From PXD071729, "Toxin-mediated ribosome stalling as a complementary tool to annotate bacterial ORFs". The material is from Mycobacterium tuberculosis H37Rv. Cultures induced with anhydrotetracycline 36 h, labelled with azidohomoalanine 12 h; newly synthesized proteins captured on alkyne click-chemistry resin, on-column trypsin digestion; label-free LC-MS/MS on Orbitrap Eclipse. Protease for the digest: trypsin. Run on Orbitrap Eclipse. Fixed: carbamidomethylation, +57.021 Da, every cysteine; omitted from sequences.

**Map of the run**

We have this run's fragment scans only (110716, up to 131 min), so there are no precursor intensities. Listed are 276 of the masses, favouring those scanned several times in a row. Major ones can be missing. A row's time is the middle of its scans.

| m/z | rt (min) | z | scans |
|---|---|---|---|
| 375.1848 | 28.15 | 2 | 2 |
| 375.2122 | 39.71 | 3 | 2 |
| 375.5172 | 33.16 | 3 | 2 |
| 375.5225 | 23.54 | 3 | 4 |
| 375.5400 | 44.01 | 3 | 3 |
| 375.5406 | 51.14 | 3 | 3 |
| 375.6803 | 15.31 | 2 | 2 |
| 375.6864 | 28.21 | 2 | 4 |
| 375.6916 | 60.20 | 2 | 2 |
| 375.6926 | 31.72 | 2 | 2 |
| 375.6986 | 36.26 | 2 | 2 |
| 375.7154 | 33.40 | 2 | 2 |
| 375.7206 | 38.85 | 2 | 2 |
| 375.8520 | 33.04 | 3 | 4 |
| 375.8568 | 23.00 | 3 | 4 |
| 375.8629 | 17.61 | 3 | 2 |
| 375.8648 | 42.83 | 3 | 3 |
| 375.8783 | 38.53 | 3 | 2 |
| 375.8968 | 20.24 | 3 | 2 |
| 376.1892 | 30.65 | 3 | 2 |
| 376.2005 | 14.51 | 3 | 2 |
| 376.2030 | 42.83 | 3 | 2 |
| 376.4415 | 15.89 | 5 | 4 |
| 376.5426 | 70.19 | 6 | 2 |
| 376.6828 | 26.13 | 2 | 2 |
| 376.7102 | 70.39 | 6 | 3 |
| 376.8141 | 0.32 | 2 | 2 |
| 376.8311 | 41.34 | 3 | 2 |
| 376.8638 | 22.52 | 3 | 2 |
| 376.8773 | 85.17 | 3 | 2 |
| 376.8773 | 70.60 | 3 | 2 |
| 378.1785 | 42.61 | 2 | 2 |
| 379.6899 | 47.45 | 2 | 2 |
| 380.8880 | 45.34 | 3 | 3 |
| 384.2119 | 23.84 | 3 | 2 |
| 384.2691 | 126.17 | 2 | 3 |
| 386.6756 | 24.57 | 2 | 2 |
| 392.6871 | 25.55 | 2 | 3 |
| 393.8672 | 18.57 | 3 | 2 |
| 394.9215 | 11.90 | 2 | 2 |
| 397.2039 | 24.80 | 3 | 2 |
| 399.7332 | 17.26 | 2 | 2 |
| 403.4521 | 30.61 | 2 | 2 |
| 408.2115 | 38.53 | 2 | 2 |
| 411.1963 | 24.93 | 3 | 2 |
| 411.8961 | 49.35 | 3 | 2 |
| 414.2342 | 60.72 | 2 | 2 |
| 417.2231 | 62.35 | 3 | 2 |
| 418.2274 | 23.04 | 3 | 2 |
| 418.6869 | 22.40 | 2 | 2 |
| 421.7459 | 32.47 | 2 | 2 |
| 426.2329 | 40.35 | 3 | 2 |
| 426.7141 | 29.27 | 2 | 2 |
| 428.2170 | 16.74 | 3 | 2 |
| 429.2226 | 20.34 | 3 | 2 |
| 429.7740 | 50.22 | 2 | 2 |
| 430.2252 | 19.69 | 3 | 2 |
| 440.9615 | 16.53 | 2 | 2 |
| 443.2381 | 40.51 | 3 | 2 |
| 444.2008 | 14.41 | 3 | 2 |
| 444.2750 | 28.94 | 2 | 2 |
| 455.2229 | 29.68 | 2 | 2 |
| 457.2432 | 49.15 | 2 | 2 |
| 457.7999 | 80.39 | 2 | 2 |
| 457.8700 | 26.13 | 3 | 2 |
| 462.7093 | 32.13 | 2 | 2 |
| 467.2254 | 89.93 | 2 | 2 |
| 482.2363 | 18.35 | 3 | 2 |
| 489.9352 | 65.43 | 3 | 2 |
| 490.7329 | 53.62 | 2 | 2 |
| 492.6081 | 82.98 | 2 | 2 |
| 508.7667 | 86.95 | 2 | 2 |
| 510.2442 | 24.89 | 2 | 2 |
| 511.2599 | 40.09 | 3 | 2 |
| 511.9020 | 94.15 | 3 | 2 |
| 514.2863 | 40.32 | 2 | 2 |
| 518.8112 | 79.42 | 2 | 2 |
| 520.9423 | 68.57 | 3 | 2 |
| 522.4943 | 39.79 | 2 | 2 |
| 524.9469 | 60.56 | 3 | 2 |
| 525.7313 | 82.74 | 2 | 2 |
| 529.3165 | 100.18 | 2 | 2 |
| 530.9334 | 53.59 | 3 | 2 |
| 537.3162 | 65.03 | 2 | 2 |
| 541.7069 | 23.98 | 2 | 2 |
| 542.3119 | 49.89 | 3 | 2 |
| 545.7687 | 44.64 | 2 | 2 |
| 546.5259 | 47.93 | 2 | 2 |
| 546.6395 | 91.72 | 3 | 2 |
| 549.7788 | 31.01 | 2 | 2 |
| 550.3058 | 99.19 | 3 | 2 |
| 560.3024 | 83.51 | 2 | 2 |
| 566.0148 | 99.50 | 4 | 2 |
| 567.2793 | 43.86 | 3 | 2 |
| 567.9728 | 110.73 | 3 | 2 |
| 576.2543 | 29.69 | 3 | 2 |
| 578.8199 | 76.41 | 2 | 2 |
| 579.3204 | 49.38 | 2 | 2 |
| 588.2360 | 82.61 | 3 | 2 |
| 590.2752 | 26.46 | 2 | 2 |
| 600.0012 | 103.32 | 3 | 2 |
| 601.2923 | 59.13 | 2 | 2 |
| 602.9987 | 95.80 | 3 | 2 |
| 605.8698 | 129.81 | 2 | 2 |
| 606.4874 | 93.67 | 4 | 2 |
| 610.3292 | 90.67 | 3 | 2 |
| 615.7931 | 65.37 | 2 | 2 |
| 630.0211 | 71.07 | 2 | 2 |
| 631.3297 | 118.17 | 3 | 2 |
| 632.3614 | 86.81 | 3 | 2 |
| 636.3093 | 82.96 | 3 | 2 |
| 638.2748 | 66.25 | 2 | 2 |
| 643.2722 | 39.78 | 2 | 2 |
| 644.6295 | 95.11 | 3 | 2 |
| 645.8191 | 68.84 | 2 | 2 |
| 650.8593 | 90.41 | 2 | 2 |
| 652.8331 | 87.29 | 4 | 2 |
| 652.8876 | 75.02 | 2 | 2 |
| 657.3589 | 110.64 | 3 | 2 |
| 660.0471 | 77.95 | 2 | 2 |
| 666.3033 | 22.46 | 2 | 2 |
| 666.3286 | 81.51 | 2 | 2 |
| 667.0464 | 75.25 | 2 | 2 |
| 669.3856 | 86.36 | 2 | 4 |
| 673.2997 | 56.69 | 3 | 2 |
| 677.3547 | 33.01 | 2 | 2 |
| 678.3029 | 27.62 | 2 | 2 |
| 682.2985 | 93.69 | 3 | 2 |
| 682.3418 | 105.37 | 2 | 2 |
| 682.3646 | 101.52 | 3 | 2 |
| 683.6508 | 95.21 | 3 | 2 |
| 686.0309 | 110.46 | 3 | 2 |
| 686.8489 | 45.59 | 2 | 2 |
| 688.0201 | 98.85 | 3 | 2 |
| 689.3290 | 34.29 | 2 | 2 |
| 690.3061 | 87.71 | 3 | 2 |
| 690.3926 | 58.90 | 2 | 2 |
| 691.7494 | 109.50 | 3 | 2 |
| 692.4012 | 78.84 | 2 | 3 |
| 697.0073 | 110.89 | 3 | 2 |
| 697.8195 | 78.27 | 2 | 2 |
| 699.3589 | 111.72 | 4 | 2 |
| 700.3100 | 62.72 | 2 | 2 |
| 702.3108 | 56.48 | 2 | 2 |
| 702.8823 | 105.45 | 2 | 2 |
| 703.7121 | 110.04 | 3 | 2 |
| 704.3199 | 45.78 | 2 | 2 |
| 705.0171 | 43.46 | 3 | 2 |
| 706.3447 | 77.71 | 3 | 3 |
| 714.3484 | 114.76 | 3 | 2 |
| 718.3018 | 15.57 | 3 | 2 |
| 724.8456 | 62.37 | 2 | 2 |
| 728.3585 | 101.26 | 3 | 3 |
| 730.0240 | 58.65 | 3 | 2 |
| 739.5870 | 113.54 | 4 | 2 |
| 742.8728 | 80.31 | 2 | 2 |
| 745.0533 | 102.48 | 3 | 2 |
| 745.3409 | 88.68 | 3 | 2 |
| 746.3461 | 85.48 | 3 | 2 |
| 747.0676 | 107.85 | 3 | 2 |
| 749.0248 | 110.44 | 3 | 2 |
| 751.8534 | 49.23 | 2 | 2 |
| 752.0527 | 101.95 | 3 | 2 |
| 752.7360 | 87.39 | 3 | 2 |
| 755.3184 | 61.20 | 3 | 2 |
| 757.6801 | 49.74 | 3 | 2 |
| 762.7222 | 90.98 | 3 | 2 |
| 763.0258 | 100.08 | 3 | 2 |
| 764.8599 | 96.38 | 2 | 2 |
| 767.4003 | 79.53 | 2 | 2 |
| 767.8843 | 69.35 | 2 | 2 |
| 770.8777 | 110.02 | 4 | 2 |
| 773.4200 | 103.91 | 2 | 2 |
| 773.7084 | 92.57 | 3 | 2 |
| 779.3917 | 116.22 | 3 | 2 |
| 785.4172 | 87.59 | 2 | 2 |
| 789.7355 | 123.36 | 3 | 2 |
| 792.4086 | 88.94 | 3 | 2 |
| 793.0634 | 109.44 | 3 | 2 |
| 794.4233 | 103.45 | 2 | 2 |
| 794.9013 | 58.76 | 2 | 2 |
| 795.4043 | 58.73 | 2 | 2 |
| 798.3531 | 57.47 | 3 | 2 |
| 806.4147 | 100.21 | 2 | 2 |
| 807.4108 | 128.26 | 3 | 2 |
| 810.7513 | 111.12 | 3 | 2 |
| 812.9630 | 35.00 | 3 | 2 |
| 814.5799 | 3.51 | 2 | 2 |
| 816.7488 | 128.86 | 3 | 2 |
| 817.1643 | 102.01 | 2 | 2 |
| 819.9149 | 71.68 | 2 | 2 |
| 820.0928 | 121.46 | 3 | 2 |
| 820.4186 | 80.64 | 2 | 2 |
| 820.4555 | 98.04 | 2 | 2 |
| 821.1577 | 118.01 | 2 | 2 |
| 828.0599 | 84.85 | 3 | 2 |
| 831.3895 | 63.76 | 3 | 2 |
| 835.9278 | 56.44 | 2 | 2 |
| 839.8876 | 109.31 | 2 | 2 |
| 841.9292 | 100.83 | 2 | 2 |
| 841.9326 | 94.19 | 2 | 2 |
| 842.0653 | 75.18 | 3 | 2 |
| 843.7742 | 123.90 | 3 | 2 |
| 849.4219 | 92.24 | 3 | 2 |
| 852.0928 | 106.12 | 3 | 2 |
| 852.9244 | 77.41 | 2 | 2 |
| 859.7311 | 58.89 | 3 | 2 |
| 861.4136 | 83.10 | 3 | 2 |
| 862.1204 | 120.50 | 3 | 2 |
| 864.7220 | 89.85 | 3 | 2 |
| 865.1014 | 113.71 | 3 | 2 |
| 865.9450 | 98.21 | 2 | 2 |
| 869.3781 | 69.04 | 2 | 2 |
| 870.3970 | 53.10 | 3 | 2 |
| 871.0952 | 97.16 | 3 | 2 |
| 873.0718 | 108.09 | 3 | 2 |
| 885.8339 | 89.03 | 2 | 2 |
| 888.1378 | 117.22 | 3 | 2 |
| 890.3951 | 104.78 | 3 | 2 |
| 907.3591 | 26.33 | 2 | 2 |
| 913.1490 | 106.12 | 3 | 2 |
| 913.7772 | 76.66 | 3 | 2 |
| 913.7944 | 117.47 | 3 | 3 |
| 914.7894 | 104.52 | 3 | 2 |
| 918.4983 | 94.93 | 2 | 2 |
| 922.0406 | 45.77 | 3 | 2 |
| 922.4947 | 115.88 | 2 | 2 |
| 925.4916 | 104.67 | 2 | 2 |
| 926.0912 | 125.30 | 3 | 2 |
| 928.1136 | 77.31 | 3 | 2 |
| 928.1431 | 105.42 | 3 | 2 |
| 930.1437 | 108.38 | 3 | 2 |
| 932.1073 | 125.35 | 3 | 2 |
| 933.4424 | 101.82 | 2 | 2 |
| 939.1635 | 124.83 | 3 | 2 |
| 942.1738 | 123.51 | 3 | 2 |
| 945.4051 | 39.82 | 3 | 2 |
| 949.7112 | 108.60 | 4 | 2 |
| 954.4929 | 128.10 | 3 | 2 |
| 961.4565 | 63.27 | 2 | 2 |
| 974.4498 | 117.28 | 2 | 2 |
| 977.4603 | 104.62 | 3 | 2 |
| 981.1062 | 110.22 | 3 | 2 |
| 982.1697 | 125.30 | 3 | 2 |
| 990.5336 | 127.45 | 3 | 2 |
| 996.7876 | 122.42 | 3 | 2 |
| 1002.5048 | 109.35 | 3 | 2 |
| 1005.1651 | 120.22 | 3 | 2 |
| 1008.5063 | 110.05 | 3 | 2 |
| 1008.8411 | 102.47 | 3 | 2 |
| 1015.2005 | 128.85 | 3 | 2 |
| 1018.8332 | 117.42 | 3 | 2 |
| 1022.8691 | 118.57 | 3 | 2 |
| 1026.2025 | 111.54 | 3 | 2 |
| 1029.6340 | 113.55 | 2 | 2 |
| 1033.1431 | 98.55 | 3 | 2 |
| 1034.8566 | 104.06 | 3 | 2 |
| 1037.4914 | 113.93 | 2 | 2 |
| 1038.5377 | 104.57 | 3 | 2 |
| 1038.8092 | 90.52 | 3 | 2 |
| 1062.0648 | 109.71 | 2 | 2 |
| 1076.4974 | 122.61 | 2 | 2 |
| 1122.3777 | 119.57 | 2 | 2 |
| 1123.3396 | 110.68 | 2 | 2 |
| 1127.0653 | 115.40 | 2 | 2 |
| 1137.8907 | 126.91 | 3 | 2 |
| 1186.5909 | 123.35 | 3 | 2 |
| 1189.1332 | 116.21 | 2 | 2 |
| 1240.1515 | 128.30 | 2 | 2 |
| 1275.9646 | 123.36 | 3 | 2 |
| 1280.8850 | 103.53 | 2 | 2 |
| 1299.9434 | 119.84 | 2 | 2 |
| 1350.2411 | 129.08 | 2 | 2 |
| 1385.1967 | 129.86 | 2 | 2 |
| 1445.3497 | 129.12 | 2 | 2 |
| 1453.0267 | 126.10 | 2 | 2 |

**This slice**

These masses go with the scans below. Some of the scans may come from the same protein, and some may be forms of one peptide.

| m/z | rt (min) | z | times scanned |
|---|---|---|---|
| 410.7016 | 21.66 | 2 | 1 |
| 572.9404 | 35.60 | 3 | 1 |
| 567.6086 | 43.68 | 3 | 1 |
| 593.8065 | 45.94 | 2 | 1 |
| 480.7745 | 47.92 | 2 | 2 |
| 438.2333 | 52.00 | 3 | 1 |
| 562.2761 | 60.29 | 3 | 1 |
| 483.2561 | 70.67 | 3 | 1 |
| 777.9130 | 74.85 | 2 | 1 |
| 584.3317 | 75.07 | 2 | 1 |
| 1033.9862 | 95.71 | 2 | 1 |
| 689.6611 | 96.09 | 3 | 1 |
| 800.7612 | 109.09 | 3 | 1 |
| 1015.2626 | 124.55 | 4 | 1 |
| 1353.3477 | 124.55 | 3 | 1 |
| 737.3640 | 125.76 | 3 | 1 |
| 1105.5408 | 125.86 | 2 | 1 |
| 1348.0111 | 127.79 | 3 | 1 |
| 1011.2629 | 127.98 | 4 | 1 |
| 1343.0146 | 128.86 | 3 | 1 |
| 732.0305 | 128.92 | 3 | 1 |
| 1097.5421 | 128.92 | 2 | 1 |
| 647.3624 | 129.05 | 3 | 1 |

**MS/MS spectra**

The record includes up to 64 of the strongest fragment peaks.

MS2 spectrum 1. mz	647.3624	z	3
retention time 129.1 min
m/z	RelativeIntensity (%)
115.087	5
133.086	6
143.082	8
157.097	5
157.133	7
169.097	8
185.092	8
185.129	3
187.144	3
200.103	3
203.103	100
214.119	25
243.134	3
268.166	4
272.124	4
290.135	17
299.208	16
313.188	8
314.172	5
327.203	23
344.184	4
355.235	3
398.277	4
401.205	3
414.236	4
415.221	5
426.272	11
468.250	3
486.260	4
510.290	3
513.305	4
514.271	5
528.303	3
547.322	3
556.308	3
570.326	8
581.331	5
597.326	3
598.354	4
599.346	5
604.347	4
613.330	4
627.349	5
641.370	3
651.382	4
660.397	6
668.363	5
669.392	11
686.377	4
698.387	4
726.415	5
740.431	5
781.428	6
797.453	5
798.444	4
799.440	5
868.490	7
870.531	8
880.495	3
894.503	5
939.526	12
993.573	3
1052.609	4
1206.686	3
Sequences that fit:
* AAAIVSGVAQALATIEALSPS	firm
Source protein: Alkyl hydroperoxide reductase AhpD (ahpD, P9WQB5)
Annotation: 115.087 -> a2; 143.082 -> b2; 157.097 -> int GV; 157.133 -> int AI-28; 185.092 -> y2-18; 185.129 -> int AI; 200.103 -> int AQ; 203.103 -> y2; 214.119 -> b3; 243.134 -> int IE; 272.124 -> y3-18; 290.135 -> y3; 299.208 -> a4; 313.188 -> int QAL; 314.172 -> int IEA; 327.203 -> b4; 344.184 -> int TIE; 355.235 -> int AAIV; 398.277 -> a5; 401.205 -> int EALS; 415.221 -> int ATIE; 426.272 -> b5; 513.305 -> b6; 570.326 -> b7; 651.382 -> b8-18; 669.392 -> b8; 740.431 -> b9; 868.490 -> b10; 939.526 -> b11; 1052.609 -> b12; 1206.686 -> b14-18

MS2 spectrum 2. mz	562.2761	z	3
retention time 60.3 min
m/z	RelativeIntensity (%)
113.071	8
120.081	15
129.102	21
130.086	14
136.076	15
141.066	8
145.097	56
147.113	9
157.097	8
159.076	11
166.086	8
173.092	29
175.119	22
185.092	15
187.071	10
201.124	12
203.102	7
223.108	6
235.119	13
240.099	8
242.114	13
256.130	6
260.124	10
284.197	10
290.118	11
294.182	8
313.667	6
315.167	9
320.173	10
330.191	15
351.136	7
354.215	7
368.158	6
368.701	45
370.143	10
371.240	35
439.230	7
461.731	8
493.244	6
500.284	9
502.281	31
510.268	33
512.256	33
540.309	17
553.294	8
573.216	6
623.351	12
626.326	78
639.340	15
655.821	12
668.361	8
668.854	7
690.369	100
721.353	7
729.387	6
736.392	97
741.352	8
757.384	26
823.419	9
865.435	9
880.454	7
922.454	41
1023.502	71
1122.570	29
Sequences that fit:
* TATTGMVTGEPHMPVR	firm
Source protein: Putative ligase Rv1013 (pks16, O05598)
Annotation: 141.066 -> int TG-18; 145.097 -> a2; 159.076 -> int TG; 173.092 -> b2; 175.119 -> y1; 185.092 -> int TT-18; 187.071 -> int GE; 201.124 -> int VT; 203.102 -> int TT; 235.119 -> int PH; 242.114 -> int TTG-18; 256.130 -> b3-18; 260.124 -> int TTG; 290.118 -> int TGM; 320.173 -> y5^2; 354.215 -> y3-17; 368.701 -> y6^2; 371.240 -> y3; 461.731 -> y8^2; 502.281 -> y4; 512.256 -> y9^2; 639.340 -> y5; 655.821 -> y12^2; 736.392 -> y6; 865.435 -> y7; 922.454 -> y8; 1023.502 -> y9; 1122.570 -> y10

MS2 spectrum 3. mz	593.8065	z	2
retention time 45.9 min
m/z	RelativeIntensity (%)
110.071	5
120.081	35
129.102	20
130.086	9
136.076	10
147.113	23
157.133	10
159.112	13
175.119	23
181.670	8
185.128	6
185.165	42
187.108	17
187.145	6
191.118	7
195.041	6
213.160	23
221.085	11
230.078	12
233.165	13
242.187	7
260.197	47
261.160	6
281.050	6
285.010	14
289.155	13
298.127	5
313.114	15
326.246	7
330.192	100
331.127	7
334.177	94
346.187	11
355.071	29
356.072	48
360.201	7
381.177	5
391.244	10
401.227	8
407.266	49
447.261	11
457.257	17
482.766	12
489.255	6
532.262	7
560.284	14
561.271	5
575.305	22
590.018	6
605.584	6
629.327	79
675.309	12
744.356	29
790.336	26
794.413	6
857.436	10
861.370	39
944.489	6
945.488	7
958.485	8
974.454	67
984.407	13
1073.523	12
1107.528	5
Sequences that fit:
* IVLADDAEGQR	firm
Source protein: UPF0749 protein Rv1823 (Rv1823, P9WFG1)
Annotation: 175.119 -> y1; 185.165 -> a2; 213.160 -> b2; 326.246 -> b3; 360.201 -> y3; 560.284 -> y5; 675.309 -> y6; 790.336 -> y7; 861.370 -> y8; 974.454 -> y9; 1073.523 -> y10
Probable co-eluting peptide: DNTLDPEVER (2+, m/z 594.28): 230.078 -> b2; 331.127 -> b3; 629.327 -> y5; 744.356 -> y6; 857.436 -> y7; 958.485 -> y8

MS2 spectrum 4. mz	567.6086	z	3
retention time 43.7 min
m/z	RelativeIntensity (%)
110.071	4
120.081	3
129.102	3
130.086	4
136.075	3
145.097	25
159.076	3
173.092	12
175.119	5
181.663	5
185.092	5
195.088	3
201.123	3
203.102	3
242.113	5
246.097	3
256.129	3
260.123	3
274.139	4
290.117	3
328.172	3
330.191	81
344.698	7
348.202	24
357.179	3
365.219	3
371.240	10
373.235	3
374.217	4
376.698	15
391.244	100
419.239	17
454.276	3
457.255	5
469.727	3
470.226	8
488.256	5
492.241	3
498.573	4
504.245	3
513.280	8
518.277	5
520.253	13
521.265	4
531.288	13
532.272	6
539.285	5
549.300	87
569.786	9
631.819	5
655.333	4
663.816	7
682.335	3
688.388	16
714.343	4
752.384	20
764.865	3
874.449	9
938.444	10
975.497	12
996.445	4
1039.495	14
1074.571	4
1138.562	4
Compared with scan 2, this peptide measures about 16.00 Da heavier. Recurring here: that scan's b2, y1 and y3. Moved by the same mass, divided by the ion's charge: scan 2's y4 to 518.277, y5 to 655.333, y5^2 to 328.172, y6 to 752.384, y6^2 to 376.698.
Sequences that fit:
* TATTGMVTGEPHM[+15.9949]PVR	firm
Source protein: Putative ligase Rv1013 (pks16, O05598)
Annotation: 110.071 -> imm(H); 145.097 -> a2; 173.092 -> b2; 175.119 -> y1; 242.113 -> int TTG-18; 256.129 -> b3-18; 260.123 -> int TTG; 274.139 -> b3; 290.117 -> int TGM; 328.172 -> y5^2; 344.698 -> y6-64^2; 357.179 -> b4-18; 371.240 -> y3; 376.698 -> y6^2; 454.276 -> y4-64; 469.727 -> y8^2; 488.256 -> y9-64^2; 518.277 -> y4; 520.253 -> y9^2; 569.786 -> y10^2; 631.819 -> y12-64^2; 655.333 -> y5; 663.816 -> y12^2; 688.388 -> y6-64; 714.343 -> y13^2; 752.384 -> y6; 764.865 -> y14^2; 874.449 -> y8-64; 938.444 -> y8; 975.497 -> y9-64; 1039.495 -> y9; 1074.571 -> y10-64; 1138.562 -> y10

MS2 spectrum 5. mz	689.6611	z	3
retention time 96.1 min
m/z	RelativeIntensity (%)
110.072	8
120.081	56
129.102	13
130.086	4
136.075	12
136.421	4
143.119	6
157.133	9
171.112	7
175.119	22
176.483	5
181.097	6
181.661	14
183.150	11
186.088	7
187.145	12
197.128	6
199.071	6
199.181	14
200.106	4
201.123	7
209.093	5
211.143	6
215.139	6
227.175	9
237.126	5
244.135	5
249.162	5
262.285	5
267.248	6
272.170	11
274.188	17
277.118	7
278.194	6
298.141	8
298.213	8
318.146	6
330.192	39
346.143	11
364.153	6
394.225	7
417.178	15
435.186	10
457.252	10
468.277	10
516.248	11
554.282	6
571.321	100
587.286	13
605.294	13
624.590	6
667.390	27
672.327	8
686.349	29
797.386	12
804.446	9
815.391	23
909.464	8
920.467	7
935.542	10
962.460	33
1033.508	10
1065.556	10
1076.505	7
Sequences that fit:
* ESFAVAVESNAFEDPAEVR	firm
Source protein: Putative ligase Rv1013 (pks16, O05598)
Annotation: 120.081 -> imm(F); 143.119 -> int AV-28; 171.112 -> int AV; 175.119 -> y1; 186.088 -> int NA; 199.071 -> b2-18; 274.188 -> y2; 277.118 -> int FE; 298.141 -> int PAE; 346.143 -> b3-18; 364.153 -> b3; 417.178 -> b4-18; 435.186 -> b4; 516.248 -> b5-18; 571.321 -> y5; 587.286 -> b6-18; 605.294 -> b6; 686.349 -> y6; 797.386 -> y7-18; 815.391 -> y7; 962.460 -> y8

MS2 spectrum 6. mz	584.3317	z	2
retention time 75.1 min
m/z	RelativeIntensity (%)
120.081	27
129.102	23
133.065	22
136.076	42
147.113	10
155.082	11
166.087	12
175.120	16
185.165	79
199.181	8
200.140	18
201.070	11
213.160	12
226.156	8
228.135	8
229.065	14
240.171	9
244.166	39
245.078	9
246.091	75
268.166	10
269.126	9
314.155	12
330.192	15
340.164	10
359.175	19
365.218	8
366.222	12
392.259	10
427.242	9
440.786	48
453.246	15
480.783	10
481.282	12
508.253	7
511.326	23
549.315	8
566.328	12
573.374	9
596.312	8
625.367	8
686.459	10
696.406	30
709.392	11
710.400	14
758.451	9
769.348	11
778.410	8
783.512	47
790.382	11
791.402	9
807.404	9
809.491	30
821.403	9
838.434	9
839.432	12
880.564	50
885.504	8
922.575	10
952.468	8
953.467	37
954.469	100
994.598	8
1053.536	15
Sequences that fit:
* MNIIANPGIPK	firm
Source protein: Alkyl hydroperoxide reductase AhpD (ahpD, P9WQB5)
Annotation: 129.102 -> y1-18; 147.113 -> y1; 226.156 -> y2-18; 229.065 -> b2-17; 244.166 -> y2; 246.091 -> b2; 268.166 -> int PGI; 269.126 -> int NPG; 340.164 -> int ANPG; 359.175 -> b3; 365.218 -> int PGIP; 511.326 -> y5; 625.367 -> y6; 696.406 -> y7; 809.491 -> y8; 922.575 -> y9
Probable co-eluting peptide: ATNPPLLLATR (2+, m/z 583.85): 175.120 -> y1; 573.374 -> y5; 686.459 -> y6; 783.512 -> y7; 880.564 -> y8

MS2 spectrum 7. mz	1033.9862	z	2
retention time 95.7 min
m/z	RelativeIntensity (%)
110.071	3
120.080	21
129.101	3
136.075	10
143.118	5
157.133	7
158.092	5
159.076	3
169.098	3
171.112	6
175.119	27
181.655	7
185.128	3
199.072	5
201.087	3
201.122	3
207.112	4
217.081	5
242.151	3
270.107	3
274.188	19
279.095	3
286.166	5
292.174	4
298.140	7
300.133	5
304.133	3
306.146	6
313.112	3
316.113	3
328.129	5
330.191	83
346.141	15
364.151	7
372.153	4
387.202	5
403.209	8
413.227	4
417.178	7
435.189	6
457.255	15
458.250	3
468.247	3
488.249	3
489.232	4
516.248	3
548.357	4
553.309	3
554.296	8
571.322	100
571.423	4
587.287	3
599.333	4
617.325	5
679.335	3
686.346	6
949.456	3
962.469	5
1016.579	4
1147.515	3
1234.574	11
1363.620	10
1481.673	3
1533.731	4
The same neutral mass as scan 5, at another charge and at about the same time. Recurring here: that scan's b3, b4, y1, y2, y5, y6 and y8.
Sequences that fit:
* ESFAVAVESNAFEDPAEVR	firm
Source protein: Putative ligase Rv1013 (pks16, O05598)
Annotation: 120.080 -> imm(F); 143.118 -> int AV-28; 158.092 -> y1-17; 169.098 -> int PA; 171.112 -> int AV; 175.119 -> y1; 199.072 -> b2-18; 201.087 -> int AE; 217.081 -> b2; 242.151 -> int AVA; 274.188 -> y2; 298.140 -> int PAE; 306.146 -> int SFA; 346.141 -> b3-18; 364.151 -> b3; 417.178 -> b4-18; 435.189 -> b4; 516.248 -> b5-18; 553.309 -> y5-18; 554.296 -> y5-17; 571.322 -> y5; 587.287 -> b6-18; 686.346 -> y6; 962.469 -> y8; 1234.574 -> y11; 1363.620 -> y12; 1533.731 -> y14

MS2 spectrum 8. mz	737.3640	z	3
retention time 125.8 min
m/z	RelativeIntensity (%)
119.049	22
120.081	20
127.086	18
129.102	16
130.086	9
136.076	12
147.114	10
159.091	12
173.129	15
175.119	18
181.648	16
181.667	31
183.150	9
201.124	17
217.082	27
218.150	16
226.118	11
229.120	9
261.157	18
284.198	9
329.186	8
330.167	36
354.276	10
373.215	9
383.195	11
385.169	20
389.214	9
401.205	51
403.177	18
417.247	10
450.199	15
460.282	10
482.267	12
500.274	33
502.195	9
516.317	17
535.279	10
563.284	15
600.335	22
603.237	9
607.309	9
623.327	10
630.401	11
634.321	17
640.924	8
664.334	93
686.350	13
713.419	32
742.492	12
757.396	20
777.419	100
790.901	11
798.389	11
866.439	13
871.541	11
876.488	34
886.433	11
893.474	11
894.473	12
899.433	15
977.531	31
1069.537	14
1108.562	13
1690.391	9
Sequences that fit:
* TDLAVWAEDTMTVIGM[+15.9949]IEAK	firm
Source protein: Putative ligase Rv1013 (pks16, O05598)
Annotation: 129.102 -> y1-18; 130.086 -> y1-17; 147.114 -> y1; 159.091 -> imm(W); 201.124 -> y2-17; 217.082 -> b2; 218.150 -> y2; 229.120 -> int DL; 284.198 -> int LAV; 329.186 -> y3-18; 330.167 -> b3; 383.195 -> b4-18; 389.214 -> y7^2; 401.205 -> b4; 460.282 -> y4; 482.267 -> b5-18; 500.274 -> b5; 502.195 -> int WAED; 600.335 -> y6-64; 607.309 -> y5; 664.334 -> y6; 686.350 -> b6; 713.419 -> y7-64; 757.396 -> b7; 777.419 -> y7; 876.488 -> y8; 886.433 -> b8; 977.531 -> y9; 1108.562 -> y10

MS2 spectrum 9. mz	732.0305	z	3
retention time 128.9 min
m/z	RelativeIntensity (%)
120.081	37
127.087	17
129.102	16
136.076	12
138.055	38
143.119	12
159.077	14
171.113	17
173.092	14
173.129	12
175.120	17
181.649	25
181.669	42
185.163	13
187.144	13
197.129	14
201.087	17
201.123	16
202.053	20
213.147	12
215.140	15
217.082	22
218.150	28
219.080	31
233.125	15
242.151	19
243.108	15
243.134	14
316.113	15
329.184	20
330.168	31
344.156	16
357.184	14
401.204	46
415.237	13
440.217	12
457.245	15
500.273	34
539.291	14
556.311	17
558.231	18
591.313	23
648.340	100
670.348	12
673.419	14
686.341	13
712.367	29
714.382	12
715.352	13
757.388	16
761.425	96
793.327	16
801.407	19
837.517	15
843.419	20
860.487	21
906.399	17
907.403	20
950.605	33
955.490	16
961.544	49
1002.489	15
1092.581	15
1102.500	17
Against scan 8, this peptide measures about 16.00 Da lighter. Shared peaks include scan 8's b2, b3, b4, b5, b6, b7 and y2. Shifted by that mass: that scan's y5 to 591.313, y6 to 648.340, y7 to 761.425, y8 to 860.487, y9 to 961.544.
Sequences that fit:
* TDLAVWAEDTMTVIGMIEAK	firm
Source protein: Putative ligase Rv1013 (pks16, O05598)
Annotation: 129.102 -> y1-18; 201.123 -> y2-17; 217.082 -> b2; 218.150 -> y2; 316.113 -> int AED; 329.184 -> y3-18; 330.168 -> b3; 401.204 -> b4; 415.237 -> int IGMI; 500.273 -> b5; 591.313 -> y5; 648.340 -> y6; 686.341 -> b6; 757.388 -> b7; 761.425 -> y7; 860.487 -> y8; 961.544 -> y9; 1092.581 -> y10; 1102.500 -> b10

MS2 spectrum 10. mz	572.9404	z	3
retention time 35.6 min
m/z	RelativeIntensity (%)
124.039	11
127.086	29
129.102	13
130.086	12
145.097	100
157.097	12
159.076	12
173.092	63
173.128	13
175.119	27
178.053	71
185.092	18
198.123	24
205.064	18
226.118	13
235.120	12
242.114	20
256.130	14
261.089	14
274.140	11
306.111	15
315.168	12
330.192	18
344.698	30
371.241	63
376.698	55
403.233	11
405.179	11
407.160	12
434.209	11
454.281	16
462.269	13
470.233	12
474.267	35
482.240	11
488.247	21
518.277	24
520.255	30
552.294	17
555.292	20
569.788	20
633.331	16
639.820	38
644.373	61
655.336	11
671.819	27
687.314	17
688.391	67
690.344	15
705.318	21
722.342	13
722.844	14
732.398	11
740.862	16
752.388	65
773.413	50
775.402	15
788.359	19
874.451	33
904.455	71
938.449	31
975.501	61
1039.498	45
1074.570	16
Compared with scan 4, the neutral mass is about 16.00 Da heavier. Recurring here: scan 4's y4, y5, y6, y6^2, y8, y9, y9^2 and y10^2. Shifted by that mass, divided by the ion's charge: scan 4's y12^2 to 671.819, y13^2 to 722.342.
Sequences that fit:
* TATTGM[+15.9949]VTGEPHM[+15.9949]PVR	firm
Source protein: Putative ligase Rv1013 (pks16, O05598)
Annotation: 145.097 -> a2; 173.092 -> b2; 175.119 -> y1; 256.130 -> b3-18; 274.140 -> b3; 306.111 -> int TGM[+15.9949]; 344.698 -> y6-64^2; 371.241 -> y3; 376.698 -> y6^2; 405.179 -> int TGM[+15.9949]V; 407.160 -> int TTGM[+15.9949]; 454.281 -> y4-64; 518.277 -> y4; 520.255 -> y9^2; 569.788 -> y10^2; 639.820 -> y12-64^2; 655.336 -> y5; 671.819 -> y12^2; 688.391 -> y6-64; 690.344 -> y13-64^2; 722.342 -> y13^2; 722.844 -> y13^2 isotope; 752.388 -> y6; 874.451 -> y8-64; 938.449 -> y8; 975.501 -> y9-64; 1039.498 -> y9; 1074.570 -> y10-64

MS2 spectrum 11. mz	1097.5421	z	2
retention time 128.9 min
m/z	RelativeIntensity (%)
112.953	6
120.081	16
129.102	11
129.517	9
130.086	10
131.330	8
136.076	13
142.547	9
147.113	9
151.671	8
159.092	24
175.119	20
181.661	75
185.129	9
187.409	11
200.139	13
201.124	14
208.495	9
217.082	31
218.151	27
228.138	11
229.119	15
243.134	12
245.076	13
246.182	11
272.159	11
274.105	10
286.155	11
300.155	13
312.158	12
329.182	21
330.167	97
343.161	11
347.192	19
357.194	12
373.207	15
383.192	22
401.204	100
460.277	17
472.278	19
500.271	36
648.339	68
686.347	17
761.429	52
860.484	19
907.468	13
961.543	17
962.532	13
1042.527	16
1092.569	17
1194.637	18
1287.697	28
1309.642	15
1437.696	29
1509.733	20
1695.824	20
Same neutral mass as scan 9, in a different charge state and at about the same time. Recurring here: scan 9's b5, b6, y2, y6, y7, y8, y9 and y10.
Sequences that fit:
* TDLAVWAEDTMTVIGMIEAK	firm
Source protein: Putative ligase Rv1013 (pks16, O05598)
Annotation: 129.102 -> y1-18; 130.086 -> y1-17; 147.113 -> y1; 159.092 -> imm(W); 185.129 -> int LA; 200.139 -> y2-18; 201.124 -> y2-17; 217.082 -> b2; 218.151 -> y2; 229.119 -> int DL; 243.134 -> int IE; 245.076 -> int ED; 286.155 -> int VW; 300.155 -> int DLA; 312.158 -> b3-18; 329.182 -> y3-18; 330.167 -> b3; 347.192 -> y3; 357.194 -> int AVW; 373.207 -> a4; 383.192 -> b4-18; 401.204 -> b4; 460.277 -> y4; 472.278 -> a5; 500.271 -> b5; 648.339 -> y6; 686.347 -> b6; 761.429 -> y7; 860.484 -> y8; 961.543 -> y9; 1092.569 -> y10; 1437.696 -> y13

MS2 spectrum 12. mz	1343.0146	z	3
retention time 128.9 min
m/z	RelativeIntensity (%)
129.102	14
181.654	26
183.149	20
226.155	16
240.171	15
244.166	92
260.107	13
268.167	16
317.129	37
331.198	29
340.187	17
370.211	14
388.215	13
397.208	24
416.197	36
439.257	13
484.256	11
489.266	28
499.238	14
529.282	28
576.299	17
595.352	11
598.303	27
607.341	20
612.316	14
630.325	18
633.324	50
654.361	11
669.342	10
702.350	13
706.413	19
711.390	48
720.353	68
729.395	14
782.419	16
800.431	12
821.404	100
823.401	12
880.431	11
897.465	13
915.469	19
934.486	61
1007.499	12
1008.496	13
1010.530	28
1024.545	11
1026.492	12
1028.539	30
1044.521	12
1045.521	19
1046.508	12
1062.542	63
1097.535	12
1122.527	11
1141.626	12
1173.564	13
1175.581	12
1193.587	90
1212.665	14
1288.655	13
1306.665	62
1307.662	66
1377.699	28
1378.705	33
Sequences that fit:
* GMQVLTVADLLASDPIGPIEVGEDDLALMQLTSGSTGSPK via the M+1 peak	firm
Source protein: Putative ligase Rv1013 (pks16, O05598)
Annotation: 129.102 -> y1-18; 226.155 -> y2-18; 244.166 -> y2; 260.107 -> int MQ; 268.167 -> int PIG; 317.129 -> b3; 331.198 -> y3; 340.187 -> int PIE; 370.211 -> y4-18; 388.215 -> y4; 397.208 -> int GPIE; 416.197 -> b4; 439.257 -> int PIEV; 489.266 -> y5; 529.282 -> b5; 576.299 -> y6; 607.341 -> int PIGPIE; 612.316 -> b6-18; 630.325 -> b6; 633.324 -> y7; 702.350 -> y8-18; 711.390 -> b7-18; 720.353 -> y8; 729.395 -> b7; 782.419 -> b8-18; 800.431 -> b8; 821.404 -> y9; 915.469 -> b9; 934.486 -> y10; 1010.530 -> b10-18; 1028.539 -> b10; 1044.521 -> y11-18; 1045.521 -> y11-17; 1062.542 -> y11; 1141.626 -> b11; 1175.581 -> y12-18; 1193.587 -> y12; 1212.665 -> b12; 1288.655 -> y13-18; 1306.665 -> y13; 1307.662 -> y13 isotope; 1377.699 -> y14; 1378.705 -> y14 isotope

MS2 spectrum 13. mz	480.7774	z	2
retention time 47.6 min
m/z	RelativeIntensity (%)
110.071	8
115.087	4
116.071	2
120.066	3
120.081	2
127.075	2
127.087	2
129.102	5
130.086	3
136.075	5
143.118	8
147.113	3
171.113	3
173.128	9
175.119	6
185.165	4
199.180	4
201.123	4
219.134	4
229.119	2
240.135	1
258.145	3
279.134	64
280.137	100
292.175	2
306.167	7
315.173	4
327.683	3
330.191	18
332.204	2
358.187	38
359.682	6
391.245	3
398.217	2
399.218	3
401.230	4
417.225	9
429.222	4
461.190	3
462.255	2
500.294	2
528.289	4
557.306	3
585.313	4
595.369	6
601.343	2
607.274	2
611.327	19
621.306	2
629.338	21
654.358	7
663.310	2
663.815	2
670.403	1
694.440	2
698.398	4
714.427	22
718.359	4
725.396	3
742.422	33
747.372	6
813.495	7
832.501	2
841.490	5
Sequences that fit:
* RANSVTLVT	firm
Source protein: Putative ligase Rv1013 (pks16, O05598)
Annotation: 120.066 -> y1; 201.123 -> y2-18; 219.134 -> y2; 306.167 -> b6-18^2; 315.173 -> b6^2; 401.230 -> a4; 429.222 -> b4; 500.294 -> a5; 528.289 -> b5; 601.343 -> a6; 611.327 -> b6-18; 629.338 -> b6; 714.427 -> a7; 725.396 -> b7-17; 742.422 -> b7; 813.495 -> a8; 841.490 -> b8

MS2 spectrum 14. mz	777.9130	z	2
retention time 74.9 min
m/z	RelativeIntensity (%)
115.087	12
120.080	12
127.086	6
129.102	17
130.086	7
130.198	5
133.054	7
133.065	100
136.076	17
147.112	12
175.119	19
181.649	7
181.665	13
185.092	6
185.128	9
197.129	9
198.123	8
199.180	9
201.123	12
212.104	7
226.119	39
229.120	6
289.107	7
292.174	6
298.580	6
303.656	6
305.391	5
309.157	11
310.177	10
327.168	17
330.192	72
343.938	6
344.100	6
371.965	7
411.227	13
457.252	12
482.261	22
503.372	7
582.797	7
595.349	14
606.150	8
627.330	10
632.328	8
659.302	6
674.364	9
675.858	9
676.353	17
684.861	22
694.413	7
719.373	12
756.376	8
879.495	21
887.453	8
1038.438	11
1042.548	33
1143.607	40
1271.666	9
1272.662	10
Sequences that fit:
* VSPQTYNAVLATYK	firm
Source protein: Succinate dehydrogenase 2 membrane subunit SdhC (sdhC, O53368)
Annotation: 129.102 -> y1-18; 130.086 -> y1-17; 136.076 -> imm(Y); 147.112 -> y1; 309.157 -> int PQT-18; 310.177 -> y2; 327.168 -> int PQT; 411.227 -> y3; 482.261 -> y4; 595.349 -> y5; 627.330 -> y11-18^2; 659.302 -> b6-17; 675.858 -> y12-18^2; 676.353 -> y12-17^2; 684.861 -> y12^2; 694.413 -> y6; 719.373 -> y13-18^2; 879.495 -> y8; 1042.548 -> y9; 1143.607 -> y10; 1271.666 -> y11; 1272.662 -> y11 isotope

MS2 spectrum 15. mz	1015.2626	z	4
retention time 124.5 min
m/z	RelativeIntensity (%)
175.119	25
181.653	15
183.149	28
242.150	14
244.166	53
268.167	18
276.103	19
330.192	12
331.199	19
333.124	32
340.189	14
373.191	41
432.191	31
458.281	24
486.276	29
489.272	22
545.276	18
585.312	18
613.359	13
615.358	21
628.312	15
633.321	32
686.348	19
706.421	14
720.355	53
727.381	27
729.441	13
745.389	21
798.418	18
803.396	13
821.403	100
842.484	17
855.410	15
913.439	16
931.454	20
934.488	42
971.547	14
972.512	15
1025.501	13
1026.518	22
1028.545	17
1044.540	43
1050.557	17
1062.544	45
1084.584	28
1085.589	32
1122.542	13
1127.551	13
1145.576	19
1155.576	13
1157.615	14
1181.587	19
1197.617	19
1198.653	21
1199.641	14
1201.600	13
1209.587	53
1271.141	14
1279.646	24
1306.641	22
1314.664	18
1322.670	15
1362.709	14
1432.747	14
Sequences that fit:
* GM[+15.9949]QVLTVADLLASDPIGPIEVGEDDLALM[+15.9949]QLTSGSTGSPK	good
Source protein: Putative ligase Rv1013 (pks16, O05598)
Annotation: 242.150 -> int QL; 244.166 -> y2; 268.167 -> int PIG; 276.103 -> int M[+15.9949]Q; 331.199 -> y3; 333.124 -> b3; 340.189 -> int PIE; 432.191 -> b4; 489.272 -> y5; 545.276 -> b5; 628.312 -> b6-18; 633.321 -> y7; 720.355 -> y8; 727.381 -> b7-18; 745.389 -> b7; 798.418 -> b8-18; 803.396 -> y9-18; 821.403 -> y9; 913.439 -> b9-18; 931.454 -> b9; 934.488 -> y10; 1044.540 -> b10; 1062.544 -> y11; 1145.576 -> y12-64; 1157.615 -> b11; 1209.587 -> y12; 1314.664 -> y26^2; 1322.670 -> y13
Probable co-eluting peptide: MGLAIPGTNWIGQAAEAYLNQNIAQQLR (3+, m/z 1014.52): 175.119 -> y1; 373.191 -> b4; 486.276 -> b5; 615.358 -> y5; 842.484 -> y7; 1084.584 -> y9

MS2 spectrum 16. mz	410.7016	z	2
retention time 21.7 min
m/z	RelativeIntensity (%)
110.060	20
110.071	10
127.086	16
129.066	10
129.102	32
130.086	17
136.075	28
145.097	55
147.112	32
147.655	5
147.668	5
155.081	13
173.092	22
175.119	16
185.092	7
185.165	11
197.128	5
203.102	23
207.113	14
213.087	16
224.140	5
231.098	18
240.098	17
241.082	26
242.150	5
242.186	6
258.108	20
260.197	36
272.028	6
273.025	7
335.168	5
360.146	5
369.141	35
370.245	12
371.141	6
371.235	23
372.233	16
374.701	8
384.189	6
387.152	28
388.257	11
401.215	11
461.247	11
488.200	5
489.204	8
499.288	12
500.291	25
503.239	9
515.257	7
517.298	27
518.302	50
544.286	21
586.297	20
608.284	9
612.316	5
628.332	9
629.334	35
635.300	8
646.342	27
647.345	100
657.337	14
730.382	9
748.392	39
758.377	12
Sequences that fit:
* YAANPER	good
Source protein: Conserved protein (Rv0340, O33270)
Annotation: 136.075 -> imm(Y); 175.119 -> y1; 207.113 -> a2; 384.189 -> y3-17; 401.215 -> y3; 515.257 -> y4; 586.297 -> y5; 657.337 -> y6

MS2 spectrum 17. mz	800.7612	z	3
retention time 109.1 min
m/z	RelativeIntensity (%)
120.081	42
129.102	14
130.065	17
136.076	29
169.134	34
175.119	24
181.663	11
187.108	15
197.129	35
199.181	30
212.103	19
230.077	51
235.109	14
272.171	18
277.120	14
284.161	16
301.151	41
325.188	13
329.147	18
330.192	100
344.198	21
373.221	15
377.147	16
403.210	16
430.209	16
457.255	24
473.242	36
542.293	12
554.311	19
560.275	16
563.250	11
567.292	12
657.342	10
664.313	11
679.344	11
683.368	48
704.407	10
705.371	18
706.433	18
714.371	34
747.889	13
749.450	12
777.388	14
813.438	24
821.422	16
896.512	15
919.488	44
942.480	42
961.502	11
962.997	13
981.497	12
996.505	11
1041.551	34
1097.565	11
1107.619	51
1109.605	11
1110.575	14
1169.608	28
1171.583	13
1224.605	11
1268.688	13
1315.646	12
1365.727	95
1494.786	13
Sequences that fit:
* LIDKYQGTMTAAPNFAYALLAK	tentative
Source protein: Putative ligase Rv1013 (pks16, O05598), if the peptide is right
Annotation: 120.081 -> imm(F); 129.102 -> y1-18; 136.076 -> imm(Y); 199.181 -> a2; 554.311 -> y10^2; 567.292 -> b10-18^2; 749.450 -> y7; 896.512 -> y8; 919.488 -> b8; 1107.619 -> y10
Probable co-eluting peptide: GGDVFSPVFEPVQVEVGFHTPR (3+, m/z 800.74): 175.119 -> y1; 230.077 -> b3; 272.171 -> y2; 329.147 -> b4; 373.221 -> y3; 657.342 -> y5; 813.438 -> y7; 942.480 -> y8; 1041.551 -> y9; 1169.608 -> y10; 1365.727 -> y12

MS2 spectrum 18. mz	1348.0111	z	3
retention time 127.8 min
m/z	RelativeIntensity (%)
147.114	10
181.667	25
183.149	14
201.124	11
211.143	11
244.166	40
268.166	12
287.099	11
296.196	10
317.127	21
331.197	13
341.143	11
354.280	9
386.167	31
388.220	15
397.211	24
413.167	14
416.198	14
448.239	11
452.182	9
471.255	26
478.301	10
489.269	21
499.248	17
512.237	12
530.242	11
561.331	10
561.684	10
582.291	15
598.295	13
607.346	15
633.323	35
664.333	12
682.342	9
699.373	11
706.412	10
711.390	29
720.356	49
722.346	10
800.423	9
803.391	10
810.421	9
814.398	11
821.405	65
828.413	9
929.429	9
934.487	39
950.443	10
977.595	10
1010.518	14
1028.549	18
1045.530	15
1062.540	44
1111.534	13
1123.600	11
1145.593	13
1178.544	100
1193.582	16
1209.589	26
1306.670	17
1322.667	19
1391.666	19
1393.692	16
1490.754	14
Relative to scan 15, this peptide measures about 16.01 Da lighter. The peaks in common include scan 15's y5, y7, y8, y9, y10, y11, y12 and y13. Shifted by that mass: that scan's b10 to 1028.549.
Sequences that fit:
* GMQVLTVADLLASDPIGPIEVGEDDLALM[+15.9949]QLTSGSTGSPK	good
Source protein: Putative ligase Rv1013 (pks16, O05598)
Annotation: 147.114 -> y1; 183.149 -> int PI-28; 201.124 -> int TV; 211.143 -> int PI; 244.166 -> y2; 268.166 -> int PIG; 317.127 -> b3; 331.197 -> y3; 388.220 -> y4; 397.211 -> int GPIE; 416.198 -> b4; 471.255 -> y5-18; 478.301 -> int PIGPI; 489.269 -> y5; 607.346 -> int PIGPIE; 633.323 -> y7; 711.390 -> b7-18; 720.356 -> y8; 803.391 -> y9-18; 821.405 -> y9; 934.487 -> y10; 1028.549 -> b10; 1045.530 -> y11-17; 1062.540 -> y11; 1209.589 -> y12; 1322.667 -> y13; 1393.692 -> y14

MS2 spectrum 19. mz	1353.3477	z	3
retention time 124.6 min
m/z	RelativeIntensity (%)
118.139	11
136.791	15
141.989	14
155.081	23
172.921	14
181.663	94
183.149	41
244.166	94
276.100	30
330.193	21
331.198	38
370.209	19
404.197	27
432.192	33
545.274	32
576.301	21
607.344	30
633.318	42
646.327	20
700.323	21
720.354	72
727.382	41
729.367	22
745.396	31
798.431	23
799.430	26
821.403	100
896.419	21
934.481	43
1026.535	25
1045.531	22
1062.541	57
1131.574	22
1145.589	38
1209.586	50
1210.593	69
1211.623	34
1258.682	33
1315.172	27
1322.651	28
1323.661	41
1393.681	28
Same neutral mass as scan 15, at another charge and at about the same time. The peaks in common include that scan's y3, y7, y8, y9, y10, y11, y12 and y13.
Sequences that fit:
* GM[+15.9949]QVLTVADLLASDPIGPIEVGEDDLALM[+15.9949]QLTSGSTGSPK	good
Source protein: Putative ligase Rv1013 (pks16, O05598)
Annotation: 155.081 -> int GP; 244.166 -> y2; 276.100 -> int M[+15.9949]Q; 331.198 -> y3; 370.209 -> y4-18; 404.197 -> a4; 432.192 -> b4; 545.274 -> b5; 576.301 -> y6; 607.344 -> int PIGPIE; 633.318 -> y7; 646.327 -> b6; 720.354 -> y8; 727.382 -> b7-18; 745.396 -> b7; 798.431 -> b8-18; 821.403 -> y9; 934.481 -> y10; 1026.535 -> b10-18; 1045.531 -> y11-17; 1062.541 -> y11; 1145.589 -> y12-64; 1209.586 -> y12; 1210.593 -> y12 isotope; 1211.623 -> b12-17; 1322.651 -> y13; 1323.661 -> y13 isotope; 1393.681 -> y14

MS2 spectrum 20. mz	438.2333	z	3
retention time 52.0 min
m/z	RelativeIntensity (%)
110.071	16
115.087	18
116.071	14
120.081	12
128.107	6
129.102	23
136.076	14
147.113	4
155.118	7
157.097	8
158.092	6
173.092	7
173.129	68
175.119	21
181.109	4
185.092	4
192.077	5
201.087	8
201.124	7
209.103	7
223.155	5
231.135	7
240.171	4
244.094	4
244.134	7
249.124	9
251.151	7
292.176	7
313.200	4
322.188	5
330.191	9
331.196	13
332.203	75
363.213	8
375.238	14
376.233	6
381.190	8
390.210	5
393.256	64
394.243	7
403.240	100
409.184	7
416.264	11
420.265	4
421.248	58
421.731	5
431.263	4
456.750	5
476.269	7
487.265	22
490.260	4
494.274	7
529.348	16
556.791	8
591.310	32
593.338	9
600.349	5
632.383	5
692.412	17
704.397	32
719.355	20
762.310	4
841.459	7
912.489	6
Sequences that fit:
* SIAEAHLTDVTR	firm
Source protein: Conserved protein (Rv0340, O33270)
Annotation: 110.071 -> imm(H); 158.092 -> y1-17; 173.129 -> a2; 175.119 -> y1; 201.124 -> b2; 322.188 -> int AHL; 375.238 -> y3; 409.184 -> int AEAH; 456.750 -> y8^2; 490.260 -> y4; 556.791 -> y10^2; 591.310 -> y5; 704.397 -> y6; 841.459 -> y7; 912.489 -> y8

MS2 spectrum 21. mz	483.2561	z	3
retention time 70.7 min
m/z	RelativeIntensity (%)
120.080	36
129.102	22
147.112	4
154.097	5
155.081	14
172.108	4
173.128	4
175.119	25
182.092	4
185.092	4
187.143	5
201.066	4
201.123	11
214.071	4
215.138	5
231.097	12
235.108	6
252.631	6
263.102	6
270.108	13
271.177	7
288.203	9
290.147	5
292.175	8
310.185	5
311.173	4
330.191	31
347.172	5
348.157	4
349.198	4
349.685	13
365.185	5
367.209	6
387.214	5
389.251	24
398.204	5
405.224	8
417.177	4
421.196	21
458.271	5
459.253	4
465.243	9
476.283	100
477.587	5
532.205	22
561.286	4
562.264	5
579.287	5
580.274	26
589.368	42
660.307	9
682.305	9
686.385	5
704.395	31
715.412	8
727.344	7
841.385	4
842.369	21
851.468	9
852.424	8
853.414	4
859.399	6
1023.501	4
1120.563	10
Sequences that fit:
* QAKPGDFDLSTLR	firm
Source protein: Putative ligase Rv1013 (pks16, O05598)
Annotation: 120.080 -> imm(F); 155.081 -> int PG; 172.108 -> a2; 173.128 -> int LS-28; 175.119 -> y1; 182.092 -> b2-18; 187.143 -> int TL-28; 201.123 -> int LS; 215.138 -> int TL; 235.108 -> int DF-28; 263.102 -> int DF; 270.108 -> int PGD; 271.177 -> y2-17; 288.203 -> y2; 290.147 -> b6-18^2; 310.185 -> b3-18; 311.173 -> b3-17; 389.251 -> y3; 398.204 -> int KPGD; 417.177 -> int PGDF; 421.196 -> b8-18^2; 458.271 -> y4-18; 459.253 -> y4-17; 465.243 -> b5-17; 476.283 -> y4; 532.205 -> int PGDFD; 579.287 -> b6-18; 580.274 -> b6-17; 589.368 -> y5; 686.385 -> y6-18; 704.395 -> y6; 727.344 -> b7-17; 841.385 -> b8-18; 842.369 -> b8-17; 851.468 -> y7; 859.399 -> b8; 1120.563 -> y10

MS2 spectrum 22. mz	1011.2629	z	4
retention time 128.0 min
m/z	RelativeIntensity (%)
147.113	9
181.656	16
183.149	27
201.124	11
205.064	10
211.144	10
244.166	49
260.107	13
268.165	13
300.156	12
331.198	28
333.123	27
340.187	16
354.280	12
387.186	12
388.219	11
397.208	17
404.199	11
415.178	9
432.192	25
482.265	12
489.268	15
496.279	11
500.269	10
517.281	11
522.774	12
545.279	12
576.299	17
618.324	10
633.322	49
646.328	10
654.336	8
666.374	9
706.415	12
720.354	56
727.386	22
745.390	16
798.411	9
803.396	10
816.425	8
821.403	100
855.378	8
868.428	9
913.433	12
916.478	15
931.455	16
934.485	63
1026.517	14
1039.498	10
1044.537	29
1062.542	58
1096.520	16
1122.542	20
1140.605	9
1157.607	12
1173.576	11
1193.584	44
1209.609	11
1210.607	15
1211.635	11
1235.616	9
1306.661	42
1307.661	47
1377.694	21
The same neutral mass as scan 18, in a different charge state and at about the same time. A modification may sit on another residue here, which would move the fragments between the two sites. Shared peaks include scan 18's y3, y4, y5, y7, y8, y9, y10 and y11.
Sequences that fit:
* GM[+15.9949]QVLTVADLLASDPIGPIEVGEDDLALMQLTSGSTGSPK	firm
Source protein: Putative ligase Rv1013 (pks16, O05598)
Annotation: 147.113 -> y1; 183.149 -> int PI-28; 201.124 -> int TV; 205.064 -> b2; 211.144 -> int PI; 244.166 -> y2; 260.107 -> int MQ; 268.165 -> int PIG; 300.156 -> int ADL; 331.198 -> y3; 333.123 -> b3; 340.187 -> int PIE; 387.186 -> int TVAD; 388.219 -> y4; 397.208 -> int GPIE; 404.199 -> a4; 432.192 -> b4; 489.268 -> y5; 496.279 -> int PIEVG; 517.281 -> a5; 522.774 -> y11-18^2; 545.279 -> b5; 576.299 -> y6; 618.324 -> a6; 633.322 -> y7; 646.328 -> b6; 720.354 -> y8; 727.386 -> b7-18; 745.390 -> b7; 798.411 -> b8-18; 816.425 -> b8; 821.403 -> y9; 916.478 -> y10-18; 931.455 -> b9; 934.485 -> y10; 1044.537 -> b10; 1062.542 -> y11; 1140.605 -> b11-17; 1193.584 -> y12; 1211.635 -> b12-17; 1306.661 -> y13; 1307.661 -> y13 isotope; 1377.694 -> y14

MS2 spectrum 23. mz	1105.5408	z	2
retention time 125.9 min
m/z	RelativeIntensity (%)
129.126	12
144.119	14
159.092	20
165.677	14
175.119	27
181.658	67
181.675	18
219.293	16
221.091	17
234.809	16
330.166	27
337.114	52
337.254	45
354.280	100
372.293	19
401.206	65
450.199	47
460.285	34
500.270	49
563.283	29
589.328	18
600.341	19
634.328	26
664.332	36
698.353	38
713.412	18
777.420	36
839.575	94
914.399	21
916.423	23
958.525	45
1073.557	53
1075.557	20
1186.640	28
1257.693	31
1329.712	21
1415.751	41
Same neutral mass as scan 8, at another charge and at about the same time. Recurring here: scan 8's b3, b4, b5, y4, y6 and y7.
Sequences that fit:
* TDLAVWAEDTMTVIGM[+15.9949]IEAK	good
Source protein: Putative ligase Rv1013 (pks16, O05598)
Annotation: 159.092 -> imm(W); 330.166 -> b3; 401.206 -> b4; 460.285 -> y4; 500.270 -> b5; 600.341 -> y6-64; 664.332 -> y6; 777.420 -> y7

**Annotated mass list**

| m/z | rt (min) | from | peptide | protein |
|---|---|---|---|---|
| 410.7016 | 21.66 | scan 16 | YAANPER | Conserved protein (O33270) |
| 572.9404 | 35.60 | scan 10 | TATTGM[+15.9949]VTGEPHM[+15.9949]PVR | pks16 |
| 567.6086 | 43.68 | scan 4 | TATTGMVTGEPHM[+15.9949]PVR | pks16 |
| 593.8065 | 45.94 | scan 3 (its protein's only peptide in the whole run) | IVLADDAEGQR | Rv1823 (rests on one peptide) |
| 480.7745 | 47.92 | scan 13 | RANSVTLVT | pks16 |
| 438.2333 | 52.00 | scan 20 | SIAEAHLTDVTR | Conserved protein (O33270) |
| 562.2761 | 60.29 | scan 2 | TATTGMVTGEPHMPVR | pks16 |
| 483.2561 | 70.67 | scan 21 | QAKPGDFDLSTLR | pks16 |
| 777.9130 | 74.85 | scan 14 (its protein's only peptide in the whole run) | VSPQTYNAVLATYK | sdhC (rests on one peptide) |
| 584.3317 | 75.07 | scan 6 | MNIIANPGIPK | ahpD |
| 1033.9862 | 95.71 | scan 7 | ESFAVAVESNAFEDPAEVR | pks16 |
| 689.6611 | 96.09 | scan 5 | ESFAVAVESNAFEDPAEVR | pks16 |
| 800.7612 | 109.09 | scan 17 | LIDKYQGTMTAAPNFAYALLAK (uncertain) | pks16, if the peptide is right |
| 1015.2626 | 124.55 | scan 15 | GM[+15.9949]QVLTVADLLASDPIGPIEVGEDDLALM[+15.9949]QLTSGSTGSPK | pks16 |
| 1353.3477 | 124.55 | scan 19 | GM[+15.9949]QVLTVADLLASDPIGPIEVGEDDLALM[+15.9949]QLTSGSTGSPK | pks16 |
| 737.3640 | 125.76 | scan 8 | TDLAVWAEDTMTVIGM[+15.9949]IEAK | pks16 |
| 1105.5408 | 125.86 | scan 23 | TDLAVWAEDTMTVIGM[+15.9949]IEAK | pks16 |
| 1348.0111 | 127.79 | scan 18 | GMQVLTVADLLASDPIGPIEVGEDDLALM[+15.9949]QLTSGSTGSPK | pks16 |
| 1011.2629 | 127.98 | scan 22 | GM[+15.9949]QVLTVADLLASDPIGPIEVGEDDLALMQLTSGSTGSPK | pks16 |
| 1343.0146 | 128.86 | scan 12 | GMQVLTVADLLASDPIGPIEVGEDDLALMQLTSGSTGSPK via the M+1 peak | pks16 |
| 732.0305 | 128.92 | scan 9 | TDLAVWAEDTMTVIGMIEAK | pks16 |
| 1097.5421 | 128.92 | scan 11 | TDLAVWAEDTMTVIGMIEAK | pks16 |
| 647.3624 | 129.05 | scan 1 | AAAIVSGVAQALATIEALSPS | ahpD |

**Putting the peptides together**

- Scans 1 and 6: 2 peptides of Alkyl hydroperoxide reductase AhpD (ahpD, P9WQB5). These scans cover residues 104-114 and 157-177 of its 177 residues.
- Scans 2, 4, 5, 7, 8, 9, 10, 11, 12, 13, 15, 18, 19, 21, 22 and 23: 6 peptides of Putative ligase Rv1013 (pks16, O05598). These scans cover residues 14-29, 91-110, 129-168, 267-279, 479-497 and 536-544 of its 544 residues. Scan 17 may belong here too.
- Scans 16 and 20: 2 peptides of Conserved protein (Rv0340, O33270). These scans cover residues 22-40 of its 179 residues.